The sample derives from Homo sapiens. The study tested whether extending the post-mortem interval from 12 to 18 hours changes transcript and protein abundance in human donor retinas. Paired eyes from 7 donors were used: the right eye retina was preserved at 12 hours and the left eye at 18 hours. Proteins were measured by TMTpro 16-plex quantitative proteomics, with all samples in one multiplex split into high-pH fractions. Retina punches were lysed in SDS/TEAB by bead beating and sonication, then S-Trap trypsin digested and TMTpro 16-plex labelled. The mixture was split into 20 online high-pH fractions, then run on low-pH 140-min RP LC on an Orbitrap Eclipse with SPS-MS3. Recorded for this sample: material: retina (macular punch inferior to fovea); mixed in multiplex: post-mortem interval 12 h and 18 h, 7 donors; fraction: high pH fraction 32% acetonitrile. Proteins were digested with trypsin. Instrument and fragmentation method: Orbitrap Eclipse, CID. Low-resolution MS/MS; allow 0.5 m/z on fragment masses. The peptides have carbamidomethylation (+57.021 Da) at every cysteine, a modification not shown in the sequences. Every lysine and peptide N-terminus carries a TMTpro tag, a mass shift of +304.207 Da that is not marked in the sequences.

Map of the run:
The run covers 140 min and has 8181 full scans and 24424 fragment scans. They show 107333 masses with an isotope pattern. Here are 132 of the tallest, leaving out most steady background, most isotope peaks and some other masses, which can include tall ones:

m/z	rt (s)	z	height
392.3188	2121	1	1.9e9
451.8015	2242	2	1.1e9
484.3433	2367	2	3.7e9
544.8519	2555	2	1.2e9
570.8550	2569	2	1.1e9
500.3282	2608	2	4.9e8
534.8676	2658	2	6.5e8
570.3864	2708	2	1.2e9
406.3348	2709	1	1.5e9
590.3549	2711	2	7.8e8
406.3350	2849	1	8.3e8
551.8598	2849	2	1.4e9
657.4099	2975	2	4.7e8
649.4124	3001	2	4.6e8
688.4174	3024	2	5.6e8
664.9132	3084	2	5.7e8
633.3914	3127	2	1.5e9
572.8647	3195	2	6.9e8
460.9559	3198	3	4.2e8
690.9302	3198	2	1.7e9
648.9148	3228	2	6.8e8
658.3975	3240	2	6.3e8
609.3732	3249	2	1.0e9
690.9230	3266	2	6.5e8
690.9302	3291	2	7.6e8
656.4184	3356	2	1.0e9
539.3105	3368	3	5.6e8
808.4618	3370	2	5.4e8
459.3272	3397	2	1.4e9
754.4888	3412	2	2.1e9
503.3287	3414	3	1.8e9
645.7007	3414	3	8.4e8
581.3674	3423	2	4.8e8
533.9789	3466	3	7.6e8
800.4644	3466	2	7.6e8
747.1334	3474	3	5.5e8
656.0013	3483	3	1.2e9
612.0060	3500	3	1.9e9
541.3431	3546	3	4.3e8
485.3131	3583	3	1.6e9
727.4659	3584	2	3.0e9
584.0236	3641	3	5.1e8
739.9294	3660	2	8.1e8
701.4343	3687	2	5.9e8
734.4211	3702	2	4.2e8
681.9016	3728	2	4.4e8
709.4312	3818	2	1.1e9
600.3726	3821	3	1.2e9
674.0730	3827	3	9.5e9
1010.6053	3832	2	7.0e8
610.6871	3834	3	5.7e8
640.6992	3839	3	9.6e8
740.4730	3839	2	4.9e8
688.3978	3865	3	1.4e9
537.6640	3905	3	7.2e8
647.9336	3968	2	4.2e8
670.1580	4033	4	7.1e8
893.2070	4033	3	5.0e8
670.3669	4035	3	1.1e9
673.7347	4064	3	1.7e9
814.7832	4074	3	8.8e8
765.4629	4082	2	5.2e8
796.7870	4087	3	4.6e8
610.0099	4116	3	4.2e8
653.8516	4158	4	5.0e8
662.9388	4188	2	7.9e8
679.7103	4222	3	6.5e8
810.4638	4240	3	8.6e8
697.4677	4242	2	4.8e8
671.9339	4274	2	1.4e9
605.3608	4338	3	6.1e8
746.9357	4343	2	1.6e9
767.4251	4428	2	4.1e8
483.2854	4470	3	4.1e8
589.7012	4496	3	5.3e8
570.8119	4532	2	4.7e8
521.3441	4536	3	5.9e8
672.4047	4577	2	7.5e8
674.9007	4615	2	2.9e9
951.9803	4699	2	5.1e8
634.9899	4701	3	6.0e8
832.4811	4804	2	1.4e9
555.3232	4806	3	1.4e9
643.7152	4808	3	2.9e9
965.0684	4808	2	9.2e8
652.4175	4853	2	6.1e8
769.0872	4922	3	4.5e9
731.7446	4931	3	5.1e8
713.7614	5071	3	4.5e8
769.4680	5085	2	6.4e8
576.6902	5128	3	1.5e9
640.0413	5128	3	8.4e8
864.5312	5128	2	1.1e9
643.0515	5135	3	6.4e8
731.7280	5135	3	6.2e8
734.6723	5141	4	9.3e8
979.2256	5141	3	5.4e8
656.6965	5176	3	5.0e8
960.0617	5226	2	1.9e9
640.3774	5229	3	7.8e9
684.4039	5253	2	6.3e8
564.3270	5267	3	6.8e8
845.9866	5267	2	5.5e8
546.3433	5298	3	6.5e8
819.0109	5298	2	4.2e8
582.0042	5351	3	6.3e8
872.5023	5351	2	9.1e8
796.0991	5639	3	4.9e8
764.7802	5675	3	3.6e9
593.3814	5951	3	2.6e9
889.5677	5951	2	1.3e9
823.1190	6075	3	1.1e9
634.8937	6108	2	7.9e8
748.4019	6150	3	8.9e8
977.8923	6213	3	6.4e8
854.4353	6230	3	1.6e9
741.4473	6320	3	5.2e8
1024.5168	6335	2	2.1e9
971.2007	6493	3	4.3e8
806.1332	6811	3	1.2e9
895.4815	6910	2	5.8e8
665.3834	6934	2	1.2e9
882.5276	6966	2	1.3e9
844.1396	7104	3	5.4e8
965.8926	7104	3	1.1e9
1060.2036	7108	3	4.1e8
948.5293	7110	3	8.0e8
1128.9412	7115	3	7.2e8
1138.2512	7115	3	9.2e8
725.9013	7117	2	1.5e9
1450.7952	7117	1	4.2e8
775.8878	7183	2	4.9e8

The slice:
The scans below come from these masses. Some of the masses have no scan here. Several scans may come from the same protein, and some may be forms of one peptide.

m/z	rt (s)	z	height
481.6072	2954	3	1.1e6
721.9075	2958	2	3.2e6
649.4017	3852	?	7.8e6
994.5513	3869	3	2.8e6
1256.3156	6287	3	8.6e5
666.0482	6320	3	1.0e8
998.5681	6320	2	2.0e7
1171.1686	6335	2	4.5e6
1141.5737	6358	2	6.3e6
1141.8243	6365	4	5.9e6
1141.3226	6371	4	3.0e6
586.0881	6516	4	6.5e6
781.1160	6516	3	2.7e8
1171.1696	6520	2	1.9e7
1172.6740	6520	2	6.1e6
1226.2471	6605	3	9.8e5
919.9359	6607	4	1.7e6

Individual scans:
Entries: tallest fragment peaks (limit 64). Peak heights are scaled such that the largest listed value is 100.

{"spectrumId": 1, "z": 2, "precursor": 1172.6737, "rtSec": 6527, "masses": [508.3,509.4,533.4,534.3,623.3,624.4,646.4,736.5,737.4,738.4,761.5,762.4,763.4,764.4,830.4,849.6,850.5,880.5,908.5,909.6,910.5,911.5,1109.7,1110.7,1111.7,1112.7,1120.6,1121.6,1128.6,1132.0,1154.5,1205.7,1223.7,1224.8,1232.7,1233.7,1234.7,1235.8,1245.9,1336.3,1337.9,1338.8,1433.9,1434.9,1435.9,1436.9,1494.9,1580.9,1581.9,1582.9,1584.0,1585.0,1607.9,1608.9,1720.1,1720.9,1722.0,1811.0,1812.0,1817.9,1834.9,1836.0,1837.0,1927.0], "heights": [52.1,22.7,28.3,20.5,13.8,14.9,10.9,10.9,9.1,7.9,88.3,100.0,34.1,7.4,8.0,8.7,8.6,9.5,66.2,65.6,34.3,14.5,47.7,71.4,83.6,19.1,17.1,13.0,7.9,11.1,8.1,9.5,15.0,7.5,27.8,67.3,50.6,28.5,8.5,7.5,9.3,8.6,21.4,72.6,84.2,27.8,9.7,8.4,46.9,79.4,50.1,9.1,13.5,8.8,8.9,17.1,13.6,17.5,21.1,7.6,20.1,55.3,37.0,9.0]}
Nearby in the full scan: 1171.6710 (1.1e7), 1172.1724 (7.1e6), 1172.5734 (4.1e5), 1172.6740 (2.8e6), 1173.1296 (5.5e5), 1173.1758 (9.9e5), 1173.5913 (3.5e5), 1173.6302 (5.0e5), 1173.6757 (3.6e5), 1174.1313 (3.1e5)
Sequences that fit:
  LDLDFPN[+0.9840]LPYLLDGK selected as M+2 | fair, 75%
  LDLDFPNLPYLLDGK selected as M+3 | speculative, 15%
The extra dalton could be deamidation or an isotope peak.
From: Glutathione S-transferase Mu 3 (GSTM3, P21266)
Explained peaks for the first candidate: 508.3 y2; 623.3 y3; 736.5 y4; 849.6 y5; 1109.7 y7; 1337.9 y9; 1434.9 y10; 1581.9 y11; 533.4 b2; 646.4 b3; 761.5 b4; 908.5 b5; 1120.6 b7; 1233.7 b8; 1720.1 b12; 1834.9 b13; 1817.9 b13-NH3; 880.5 a5; 1205.7 y8-NH3 or a8; 509.4 y2 isotope; 1121.6 b7 isotope; 1234.7 b8 isotope; 1338.8 y9 isotope

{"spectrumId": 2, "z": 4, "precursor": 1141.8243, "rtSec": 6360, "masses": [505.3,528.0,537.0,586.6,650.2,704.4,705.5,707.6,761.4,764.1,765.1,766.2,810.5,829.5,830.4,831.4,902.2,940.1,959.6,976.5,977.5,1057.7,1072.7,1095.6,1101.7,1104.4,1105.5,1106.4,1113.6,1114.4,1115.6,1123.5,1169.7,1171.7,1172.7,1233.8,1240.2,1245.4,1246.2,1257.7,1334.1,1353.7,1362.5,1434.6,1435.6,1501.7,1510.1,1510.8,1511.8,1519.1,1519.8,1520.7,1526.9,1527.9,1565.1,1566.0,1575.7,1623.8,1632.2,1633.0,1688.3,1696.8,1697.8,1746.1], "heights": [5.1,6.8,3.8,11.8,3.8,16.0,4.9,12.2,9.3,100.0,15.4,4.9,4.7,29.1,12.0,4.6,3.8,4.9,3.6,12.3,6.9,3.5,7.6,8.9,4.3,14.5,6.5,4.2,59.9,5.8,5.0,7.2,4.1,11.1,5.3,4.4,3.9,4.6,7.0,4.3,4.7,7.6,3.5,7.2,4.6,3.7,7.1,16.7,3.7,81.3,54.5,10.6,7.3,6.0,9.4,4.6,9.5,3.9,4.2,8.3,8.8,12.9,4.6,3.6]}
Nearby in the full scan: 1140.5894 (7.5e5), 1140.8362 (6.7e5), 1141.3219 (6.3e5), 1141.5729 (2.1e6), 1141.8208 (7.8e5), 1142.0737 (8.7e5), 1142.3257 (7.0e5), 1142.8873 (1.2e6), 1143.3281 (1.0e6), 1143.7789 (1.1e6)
Sequences that fit:
  ANTLGPTLVQNLPSSVQTVCESWNNINTNEFPNIGSWR selected as M+2 | tentative, 60%
  ANTLGPTLVQNLPSSVQTVCESWN[+0.9840]NINTNEFPNIGSWR selected as M+1 | speculative, 10%
  ANTLGPTLVQNLPSSVQTVCESWNNIN[+0.9840]TNEFPNIGSWR selected as M+1 | speculative, 5%
  something unlisted | speculative, 25%
The extra dalton could be deamidation or an isotope peak.
From: E3 ubiquitin-protein ligase UBR4 (UBR4, Q5T4S7), if the peptide is right
Explained peaks for the first candidate: 505.3 y4; 829.5 y7; 976.5 y8; 1434.6 y12; 1169.7 y19++; 1519.1 y26++; 1575.7 y27++; 1632.2 y28++; 704.4 b4; 761.4 b5; 959.6 b7; 1072.7 b8; 1171.7 b9; 586.6 b9++; 707.6 b11++; 1526.9 b12; 764.1 b12++; 1113.6 b19++; 1257.7 b21++; 1565.1 b26++; 1104.4 b19-H2O++; 705.5 b4 isotope; 830.4 y7 isotope; 977.5 y8 isotope; 1172.7 b9 isotope; 1435.6 y12 isotope; 1527.9 b12 isotope

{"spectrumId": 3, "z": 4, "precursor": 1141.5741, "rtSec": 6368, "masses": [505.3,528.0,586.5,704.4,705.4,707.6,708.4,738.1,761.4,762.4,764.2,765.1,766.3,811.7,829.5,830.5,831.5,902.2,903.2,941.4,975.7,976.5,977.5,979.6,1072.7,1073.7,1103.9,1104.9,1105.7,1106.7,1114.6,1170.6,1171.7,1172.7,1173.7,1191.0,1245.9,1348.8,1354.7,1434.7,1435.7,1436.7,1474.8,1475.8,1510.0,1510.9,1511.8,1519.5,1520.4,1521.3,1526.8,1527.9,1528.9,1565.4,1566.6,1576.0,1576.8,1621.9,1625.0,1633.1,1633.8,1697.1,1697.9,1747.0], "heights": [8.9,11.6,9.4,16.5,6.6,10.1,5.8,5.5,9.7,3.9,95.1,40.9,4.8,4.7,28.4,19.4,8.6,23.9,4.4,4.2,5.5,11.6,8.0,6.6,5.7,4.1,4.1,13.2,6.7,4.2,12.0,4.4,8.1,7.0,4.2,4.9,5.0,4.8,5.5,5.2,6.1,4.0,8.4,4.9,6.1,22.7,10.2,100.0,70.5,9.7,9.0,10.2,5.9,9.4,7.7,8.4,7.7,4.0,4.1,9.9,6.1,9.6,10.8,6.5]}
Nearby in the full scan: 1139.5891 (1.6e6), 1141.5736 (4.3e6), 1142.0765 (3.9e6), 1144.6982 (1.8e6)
Sequences that fit:
  ANTLGPTLVQNLPSSVQTVCESWNNINTNEFPNIGSWR selected as M+1 | fair, 80%
  something unlisted | speculative, 20%
From: E3 ubiquitin-protein ligase UBR4 (UBR4, Q5T4S7), if the peptide is right
Explained peaks: 505.3 y4; 829.5 y7; 976.5 y8; 1434.7 y12; 704.4 b4; 761.4 b5; 1072.7 b8; 1171.7 b9; 586.5 b9++; 707.6 b11++; 1526.8 b12; 764.2 b12++; 1621.9 b27++; 705.4 b4 isotope; 762.4 b5 isotope; 830.5 y7 isotope; 977.5 y8 isotope; 1073.7 b8 isotope; 1172.7 b9 isotope; 1527.9 b12 isotope

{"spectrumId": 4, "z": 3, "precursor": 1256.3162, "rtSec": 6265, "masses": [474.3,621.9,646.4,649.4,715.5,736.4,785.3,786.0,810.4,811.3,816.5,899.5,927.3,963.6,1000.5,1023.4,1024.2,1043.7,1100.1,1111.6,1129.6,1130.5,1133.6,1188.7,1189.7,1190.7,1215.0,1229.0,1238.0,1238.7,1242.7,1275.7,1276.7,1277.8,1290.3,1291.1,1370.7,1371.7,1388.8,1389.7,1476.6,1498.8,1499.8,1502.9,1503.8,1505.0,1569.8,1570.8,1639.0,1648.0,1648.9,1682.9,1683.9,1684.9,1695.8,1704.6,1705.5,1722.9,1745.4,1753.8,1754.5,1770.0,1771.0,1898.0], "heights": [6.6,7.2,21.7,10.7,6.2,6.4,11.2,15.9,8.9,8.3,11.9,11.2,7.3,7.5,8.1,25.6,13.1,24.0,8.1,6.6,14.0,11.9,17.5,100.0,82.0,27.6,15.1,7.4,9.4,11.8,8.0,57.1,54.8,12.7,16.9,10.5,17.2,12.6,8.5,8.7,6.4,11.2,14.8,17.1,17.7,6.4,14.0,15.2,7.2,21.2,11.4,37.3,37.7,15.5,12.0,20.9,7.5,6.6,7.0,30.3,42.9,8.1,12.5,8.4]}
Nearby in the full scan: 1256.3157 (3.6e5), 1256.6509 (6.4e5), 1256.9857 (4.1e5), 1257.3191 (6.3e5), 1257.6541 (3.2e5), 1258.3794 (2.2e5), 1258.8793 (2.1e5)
Sequences that fit:
  SGSISYTELQQALSQM[+15.9949]GYNLSPQFTQLLVSR | firm, 99%
From: Peflin (PEF1, Q9UBV8)
Explained peaks: 474.3 y4; 715.5 y6; 816.5 y7; 963.6 y8; 1188.7 y10; 1275.7 y11; 1388.8 y12; 1502.9 y13; 1722.9 y15; 649.4 b4; 736.4 b5; 899.5 b6; 1000.5 b7; 1129.6 b8; 1242.7 b9; 621.9 b9++; 1370.7 b10; 1498.8 b11; 1569.8 b12; 1682.9 b13; 1770.0 b14; 1898.0 b15; 1023.4 b16++; 1290.3 b21++; 1476.6 b24++; 1753.8 b29++; 1111.6 b8-H2O; 1130.5 b8 isotope; 1189.7 y10 isotope; 1276.7 y11 isotope; 1371.7 b10 isotope; 1389.7 y12 isotope; 1503.8 y13 isotope; 1570.8 b12 isotope; 1683.9 b13 isotope

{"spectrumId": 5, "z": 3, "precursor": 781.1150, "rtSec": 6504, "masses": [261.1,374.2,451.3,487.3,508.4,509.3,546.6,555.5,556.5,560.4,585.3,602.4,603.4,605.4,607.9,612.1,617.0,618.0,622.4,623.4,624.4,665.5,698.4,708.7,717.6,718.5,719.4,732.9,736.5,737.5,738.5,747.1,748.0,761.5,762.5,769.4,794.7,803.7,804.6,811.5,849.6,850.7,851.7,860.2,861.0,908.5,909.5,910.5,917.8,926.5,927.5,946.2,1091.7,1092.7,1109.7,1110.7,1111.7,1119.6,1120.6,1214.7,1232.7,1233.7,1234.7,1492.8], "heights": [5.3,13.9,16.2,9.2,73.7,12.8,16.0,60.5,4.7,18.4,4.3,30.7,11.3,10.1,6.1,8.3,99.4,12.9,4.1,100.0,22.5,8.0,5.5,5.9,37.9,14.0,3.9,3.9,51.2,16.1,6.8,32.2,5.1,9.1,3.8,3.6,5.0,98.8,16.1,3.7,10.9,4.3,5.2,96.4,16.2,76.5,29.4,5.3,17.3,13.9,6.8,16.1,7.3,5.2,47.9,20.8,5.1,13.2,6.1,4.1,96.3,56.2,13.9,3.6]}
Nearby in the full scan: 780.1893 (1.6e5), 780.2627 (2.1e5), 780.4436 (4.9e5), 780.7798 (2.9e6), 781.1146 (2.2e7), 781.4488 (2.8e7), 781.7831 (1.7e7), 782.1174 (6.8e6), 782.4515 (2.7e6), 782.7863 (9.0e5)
Sequences that fit:
  LDLDFPNLPYLLDGK | firm, 99%
From: Glutathione S-transferase Mu 3 (GSTM3, P21266)
Explained peaks: 451.3 y1; 508.4 y2; 623.4 y3; 736.5 y4; 849.6 y5; 1109.7 y7; 555.5 y7++; 612.1 y8++; 717.6 y10++; 761.5 b4; 908.5 b5; 1119.6 b7; 560.4 b7++; 1232.7 b8; 617.0 b8++; 665.5 b9++; 1492.8 b10; 747.1 b10++; 803.7 b11++; 860.2 b12++; 917.8 b13++; 946.2 b14++; 605.4 y3-H2O; 546.6 y7-H2O++; 1214.7 b8-H2O; 607.9 b8-H2O++; 794.7 b11-H2O++; 509.3 y2 isotope; 624.4 y3 isotope; 737.5 y4 isotope; 762.5 b4 isotope; 850.7 y5 isotope; 909.5 b5 isotope; 1110.7 y7 isotope; 1120.6 b7 isotope; 1233.7 b8 isotope

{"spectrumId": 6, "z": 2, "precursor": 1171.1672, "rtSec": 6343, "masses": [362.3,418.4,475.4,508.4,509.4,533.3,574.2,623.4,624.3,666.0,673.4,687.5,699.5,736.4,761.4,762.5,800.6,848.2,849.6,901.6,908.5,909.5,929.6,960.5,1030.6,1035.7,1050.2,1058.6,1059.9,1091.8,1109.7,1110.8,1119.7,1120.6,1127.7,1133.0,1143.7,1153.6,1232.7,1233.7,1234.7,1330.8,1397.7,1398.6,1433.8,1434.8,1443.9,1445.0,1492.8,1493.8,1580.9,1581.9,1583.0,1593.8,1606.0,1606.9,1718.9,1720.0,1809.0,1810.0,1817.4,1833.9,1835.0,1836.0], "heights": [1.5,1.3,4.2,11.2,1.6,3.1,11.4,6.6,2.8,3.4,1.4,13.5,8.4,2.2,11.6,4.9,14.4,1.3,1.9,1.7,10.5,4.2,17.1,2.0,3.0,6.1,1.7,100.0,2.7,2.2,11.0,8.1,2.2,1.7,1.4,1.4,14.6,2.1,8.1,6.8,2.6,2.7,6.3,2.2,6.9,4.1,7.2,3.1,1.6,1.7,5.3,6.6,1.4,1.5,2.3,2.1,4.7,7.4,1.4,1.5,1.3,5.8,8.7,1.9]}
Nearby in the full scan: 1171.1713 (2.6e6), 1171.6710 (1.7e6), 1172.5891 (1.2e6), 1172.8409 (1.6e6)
The same neutral mass as scan 5, at another charge, but 3 min earlier. Recurring here: scan 5's b7, b8, b10, y2, y3, y4, y5 and y7.
Sequences that fit:
  LDLDFPNLPYLLDGK | firm, 99%
From: Glutathione S-transferase Mu 3 (GSTM3, P21266)
Explained peaks: 508.4 y2; 623.4 y3; 736.4 y4; 849.6 y5; 1109.7 y7; 1433.8 y10; 1580.9 y11; 533.3 b2; 761.4 b4; 908.5 b5; 1119.7 b7; 1232.7 b8; 1492.8 b10; 1606.0 b11; 1718.9 b12; 1833.9 b13; 509.4 y2 isotope; 624.3 y3 isotope; 762.5 b4 isotope; 909.5 b5 isotope; 1110.8 y7 isotope; 1120.6 b7 isotope; 1233.7 b8 isotope; 1434.8 y10 isotope; 1493.8 b10 isotope; 1606.9 b11 isotope

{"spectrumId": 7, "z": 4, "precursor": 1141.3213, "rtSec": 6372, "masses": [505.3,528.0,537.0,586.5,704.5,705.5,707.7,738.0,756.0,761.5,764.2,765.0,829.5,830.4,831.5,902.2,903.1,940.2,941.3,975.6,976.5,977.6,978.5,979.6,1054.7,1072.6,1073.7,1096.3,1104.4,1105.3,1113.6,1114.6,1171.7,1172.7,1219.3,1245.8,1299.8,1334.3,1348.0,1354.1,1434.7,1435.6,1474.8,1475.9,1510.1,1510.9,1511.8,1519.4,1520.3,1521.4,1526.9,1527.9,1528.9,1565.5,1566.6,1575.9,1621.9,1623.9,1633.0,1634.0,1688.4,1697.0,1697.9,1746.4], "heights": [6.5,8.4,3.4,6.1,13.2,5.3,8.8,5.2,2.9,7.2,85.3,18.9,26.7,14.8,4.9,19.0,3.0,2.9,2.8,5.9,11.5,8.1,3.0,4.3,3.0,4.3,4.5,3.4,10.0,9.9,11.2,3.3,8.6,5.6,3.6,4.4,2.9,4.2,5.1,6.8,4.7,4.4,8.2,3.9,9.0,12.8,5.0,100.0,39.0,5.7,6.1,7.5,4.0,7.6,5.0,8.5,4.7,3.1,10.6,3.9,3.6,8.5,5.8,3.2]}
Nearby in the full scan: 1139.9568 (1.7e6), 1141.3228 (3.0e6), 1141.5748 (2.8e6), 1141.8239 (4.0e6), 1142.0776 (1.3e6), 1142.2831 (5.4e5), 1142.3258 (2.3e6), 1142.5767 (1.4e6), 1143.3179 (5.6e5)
Sequences that fit:
  ANTLGPTLVQNLPSSVQTVCESWNNINTNEFPNIGSWR | good, 90%
From: E3 ubiquitin-protein ligase UBR4 (UBR4, Q5T4S7)
Explained peaks: 505.3 y4; 829.5 y7; 976.5 y8; 1434.7 y12; 1219.3 y20++; 704.5 b4; 761.5 b5; 1072.6 b8; 1171.7 b9; 1299.8 b10; 707.7 b11++; 1526.9 b12; 764.2 b12++; 1623.9 b13; 1113.6 b19++; 1621.9 b27++; 1054.7 b8-H2O; 1104.4 b19-H2O++; 705.5 b4 isotope; 830.4 y7 isotope; 977.6 y8 isotope; 1172.7 b9 isotope; 1435.6 y12 isotope

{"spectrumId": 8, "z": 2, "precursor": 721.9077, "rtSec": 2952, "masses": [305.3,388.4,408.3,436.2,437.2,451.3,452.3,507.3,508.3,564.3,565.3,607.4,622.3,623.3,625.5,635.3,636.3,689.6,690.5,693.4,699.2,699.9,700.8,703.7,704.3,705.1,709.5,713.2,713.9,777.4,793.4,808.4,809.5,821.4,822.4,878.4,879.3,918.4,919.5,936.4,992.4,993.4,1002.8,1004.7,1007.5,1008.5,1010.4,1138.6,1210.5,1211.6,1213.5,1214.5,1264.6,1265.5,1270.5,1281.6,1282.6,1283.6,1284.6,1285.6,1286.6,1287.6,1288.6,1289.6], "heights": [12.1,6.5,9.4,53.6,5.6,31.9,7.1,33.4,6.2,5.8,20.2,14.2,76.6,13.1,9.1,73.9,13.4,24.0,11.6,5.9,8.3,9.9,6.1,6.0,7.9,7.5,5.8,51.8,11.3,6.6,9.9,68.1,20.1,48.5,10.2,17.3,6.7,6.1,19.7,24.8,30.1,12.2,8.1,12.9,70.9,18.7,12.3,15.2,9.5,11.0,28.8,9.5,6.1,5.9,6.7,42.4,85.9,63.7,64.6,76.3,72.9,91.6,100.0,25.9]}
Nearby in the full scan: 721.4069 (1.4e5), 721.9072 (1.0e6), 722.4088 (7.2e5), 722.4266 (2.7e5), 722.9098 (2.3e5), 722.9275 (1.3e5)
Sequences that fit:
  MAQWGNK | firm, 99%
From: Glutathione S-transferase Mu 3 (GSTM3, P21266)
Explained peaks: 451.3 y1; 565.3 y2; 622.3 y3; 808.4 y4; 936.4 y5; 1007.5 y6; 436.2 b1; 507.3 b2; 635.3 b3; 821.4 b4; 878.4 b5; 992.4 b6; 918.4 y5-H2O; 919.5 y5-NH3; 408.3 a1; 607.4 a3; 793.4 a4; 713.2 p-H2O++; 713.9 p-NH3++; 437.2 b1 isotope; 452.3 y1 isotope; 508.3 b2 isotope; 623.3 y3 isotope; 636.3 b3 isotope; 809.5 y4 isotope; 822.4 b4 isotope; 879.3 b5 isotope; 993.4 b6 isotope; 1008.5 y6 isotope

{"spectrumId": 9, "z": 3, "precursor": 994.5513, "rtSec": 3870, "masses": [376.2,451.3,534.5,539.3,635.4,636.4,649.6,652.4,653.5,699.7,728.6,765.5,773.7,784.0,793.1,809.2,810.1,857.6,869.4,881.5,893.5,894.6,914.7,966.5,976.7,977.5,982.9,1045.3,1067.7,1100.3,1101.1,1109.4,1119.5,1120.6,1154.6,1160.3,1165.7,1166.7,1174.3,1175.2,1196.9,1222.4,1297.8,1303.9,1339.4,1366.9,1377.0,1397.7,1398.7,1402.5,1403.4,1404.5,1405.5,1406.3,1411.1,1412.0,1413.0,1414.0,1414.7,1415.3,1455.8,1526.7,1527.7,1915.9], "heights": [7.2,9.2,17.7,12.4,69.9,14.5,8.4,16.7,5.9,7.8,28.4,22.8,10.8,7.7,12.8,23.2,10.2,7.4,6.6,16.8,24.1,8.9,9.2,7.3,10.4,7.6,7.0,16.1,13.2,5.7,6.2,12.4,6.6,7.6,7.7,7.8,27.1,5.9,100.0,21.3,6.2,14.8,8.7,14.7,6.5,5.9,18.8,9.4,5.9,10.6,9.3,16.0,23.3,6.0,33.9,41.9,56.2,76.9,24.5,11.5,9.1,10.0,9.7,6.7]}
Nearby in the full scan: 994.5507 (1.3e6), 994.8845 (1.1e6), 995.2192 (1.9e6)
Sequences that fit:
  AYLLQNFNEEGTTEKPSK | firm, 99%
From: E3 ubiquitin-protein ligase UBR4 (UBR4, Q5T4S7)
Explained peaks: 451.3 y1; 635.4 y3; 1067.7 y4; 534.5 y4++; 1196.9 y5; 1297.8 y6; 649.6 y6++; 1455.8 y8; 728.6 y8++; 793.1 y9++; 857.6 y10++; 914.7 y11++; 1045.3 y13++; 1109.4 y14++; 1165.7 y15++; 1222.4 y16++; 1303.9 y17++; 376.2 b1; 539.3 b2; 652.4 b3; 765.5 b4; 893.5 b5; 1154.6 b7; 1397.7 b9; 1526.7 b10; 1174.3 b15++; 1100.3 y14-H2O++; 636.4 y3 isotope; 653.5 b3 isotope; 894.6 b5 isotope; 1527.7 b10 isotope

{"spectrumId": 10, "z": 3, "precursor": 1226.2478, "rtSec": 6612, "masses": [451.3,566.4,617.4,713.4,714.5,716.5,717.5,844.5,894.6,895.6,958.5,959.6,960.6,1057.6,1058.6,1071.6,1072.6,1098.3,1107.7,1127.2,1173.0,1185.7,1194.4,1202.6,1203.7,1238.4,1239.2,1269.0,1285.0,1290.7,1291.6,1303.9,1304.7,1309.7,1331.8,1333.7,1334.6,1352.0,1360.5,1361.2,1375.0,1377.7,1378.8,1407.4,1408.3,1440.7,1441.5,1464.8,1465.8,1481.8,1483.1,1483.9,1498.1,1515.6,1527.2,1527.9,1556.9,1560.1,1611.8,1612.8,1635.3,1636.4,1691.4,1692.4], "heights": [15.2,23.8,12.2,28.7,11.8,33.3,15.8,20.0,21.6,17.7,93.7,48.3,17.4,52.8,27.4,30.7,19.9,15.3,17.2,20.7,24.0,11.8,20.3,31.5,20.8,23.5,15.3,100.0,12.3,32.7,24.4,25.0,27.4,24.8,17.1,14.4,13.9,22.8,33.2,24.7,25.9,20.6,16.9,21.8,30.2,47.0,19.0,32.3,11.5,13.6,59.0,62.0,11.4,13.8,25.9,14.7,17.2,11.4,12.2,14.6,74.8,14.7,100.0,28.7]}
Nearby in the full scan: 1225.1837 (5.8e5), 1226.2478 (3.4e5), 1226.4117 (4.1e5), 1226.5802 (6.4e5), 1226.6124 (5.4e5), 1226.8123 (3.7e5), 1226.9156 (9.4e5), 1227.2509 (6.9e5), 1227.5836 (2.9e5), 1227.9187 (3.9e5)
Sequences that fit:
  QALVNCNWSSFNDETCLMMINMFDK | firm, 99%
From: Peflin (PEF1, Q9UBV8)
Explained peaks: 451.3 y1; 566.4 y2; 713.4 y3; 844.5 y4; 958.5 y5; 1071.6 y6; 1202.6 y7; 1333.7 y8; 1194.4 y17++; 617.4 b3; 716.5 b4; 1290.7 b8; 1377.7 b9; 1464.8 b10; 1611.8 b11; 1173.0 b17++; 1303.9 b19++; 1360.5 b20++; 1483.1 b22++; 1408.3 b21-H2O++; 714.5 y3 isotope; 717.5 b4 isotope; 959.6 y5 isotope; 1072.6 y6 isotope; 1203.7 y7 isotope; 1291.6 b8 isotope; 1334.6 y8 isotope; 1378.8 b9 isotope; 1465.8 b10 isotope; 1612.8 b11 isotope

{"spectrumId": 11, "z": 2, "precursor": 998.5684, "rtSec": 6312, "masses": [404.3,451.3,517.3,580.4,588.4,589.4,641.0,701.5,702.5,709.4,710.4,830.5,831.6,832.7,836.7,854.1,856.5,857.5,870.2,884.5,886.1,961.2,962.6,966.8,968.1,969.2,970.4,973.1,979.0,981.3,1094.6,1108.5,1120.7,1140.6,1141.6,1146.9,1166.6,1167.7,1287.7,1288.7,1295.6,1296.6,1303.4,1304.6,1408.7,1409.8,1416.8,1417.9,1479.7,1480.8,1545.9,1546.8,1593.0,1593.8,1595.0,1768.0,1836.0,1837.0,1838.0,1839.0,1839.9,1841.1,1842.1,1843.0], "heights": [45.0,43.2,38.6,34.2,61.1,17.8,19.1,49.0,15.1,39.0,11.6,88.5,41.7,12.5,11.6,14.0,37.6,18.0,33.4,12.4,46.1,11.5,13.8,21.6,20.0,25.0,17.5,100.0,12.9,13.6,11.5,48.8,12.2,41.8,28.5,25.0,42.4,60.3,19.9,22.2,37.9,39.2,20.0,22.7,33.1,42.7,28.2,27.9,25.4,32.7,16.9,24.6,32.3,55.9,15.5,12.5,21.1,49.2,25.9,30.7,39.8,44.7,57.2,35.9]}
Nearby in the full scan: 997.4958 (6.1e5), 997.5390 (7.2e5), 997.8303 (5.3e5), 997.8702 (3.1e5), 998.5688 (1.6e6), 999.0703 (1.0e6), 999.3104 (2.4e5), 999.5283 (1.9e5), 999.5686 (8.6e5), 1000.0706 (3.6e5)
Sequences that fit:
  VLALEYFFEEK | firm, 99%
From: Copine-6 (CPNE6, O95741)
Explained peaks: 451.3 y1; 580.4 y2; 709.4 y3; 856.5 y4; 1166.6 y6; 1295.6 y7; 1408.7 y8; 1479.7 y9; 1593.0 y10; 404.3 b1; 517.3 b2; 588.4 b3; 701.5 b4; 830.5 b5; 1140.6 b7; 1287.7 b8; 1416.8 b9; 1545.9 b10; 589.4 b3 isotope; 702.5 b4 isotope; 710.4 y3 isotope; 831.6 b5 isotope; 857.5 y4 isotope; 1141.6 b7 isotope; 1417.9 b9 isotope

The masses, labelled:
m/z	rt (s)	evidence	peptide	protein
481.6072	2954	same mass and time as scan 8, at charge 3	MAQWGNK	GSTM3
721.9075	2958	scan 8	MAQWGNK	GSTM3
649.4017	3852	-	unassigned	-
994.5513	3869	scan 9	AYLLQNFNEEGTTEKPSK	UBR4
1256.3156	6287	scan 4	SGSISYTELQQALSQM[+15.9949]GYNLSPQFTQLLVSR	PEF1
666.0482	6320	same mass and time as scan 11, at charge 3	VLALEYFFEEK	CPNE6
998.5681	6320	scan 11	VLALEYFFEEK	CPNE6
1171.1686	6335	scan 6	LDLDFPNLPYLLDGK	GSTM3
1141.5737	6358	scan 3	ANTLGPTLVQNLPSSVQTVCESWNNINTNEFPNIGSWR selected as M+1 (uncertain)	UBR4, if the peptide is right
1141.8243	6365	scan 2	ANTLGPTLVQNLPSSVQTVCESWNNINTNEFPNIGSWR selected as M+2 (uncertain)	UBR4, if the peptide is right
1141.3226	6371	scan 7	ANTLGPTLVQNLPSSVQTVCESWNNINTNEFPNIGSWR	UBR4
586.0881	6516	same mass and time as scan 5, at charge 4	LDLDFPNLPYLLDGK	GSTM3
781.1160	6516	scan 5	LDLDFPNLPYLLDGK	GSTM3
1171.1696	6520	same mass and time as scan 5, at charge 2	LDLDFPNLPYLLDGK	GSTM3
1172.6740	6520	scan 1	LDLDFPN[+0.9840]LPYLLDGK selected as M+2 (uncertain)	GSTM3
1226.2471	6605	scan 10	QALVNCNWSSFNDETCLMMINMFDK	PEF1
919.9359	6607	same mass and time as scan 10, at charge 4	QALVNCNWSSFNDETCLMMINMFDK	PEF1

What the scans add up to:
- Scans 1, 5, 6 and 8: 2 peptides of Glutathione S-transferase Mu 3 (GSTM3, P21266). These scans cover residues 57-71 and 216-222 of its 225 residues.
- Scans 4 and 10: 2 peptides of Peflin (PEF1, Q9UBV8). These scans cover residues 141-165 and 198-228 of its 284 residues.
- Scans 7 and 9: 2 peptides of E3 ubiquitin-protein ligase UBR4 (UBR4, Q5T4S7). These scans cover residues 1175-1192 and 1211-1248 of its 5183 residues. Scans 2 and 3 may belong here too.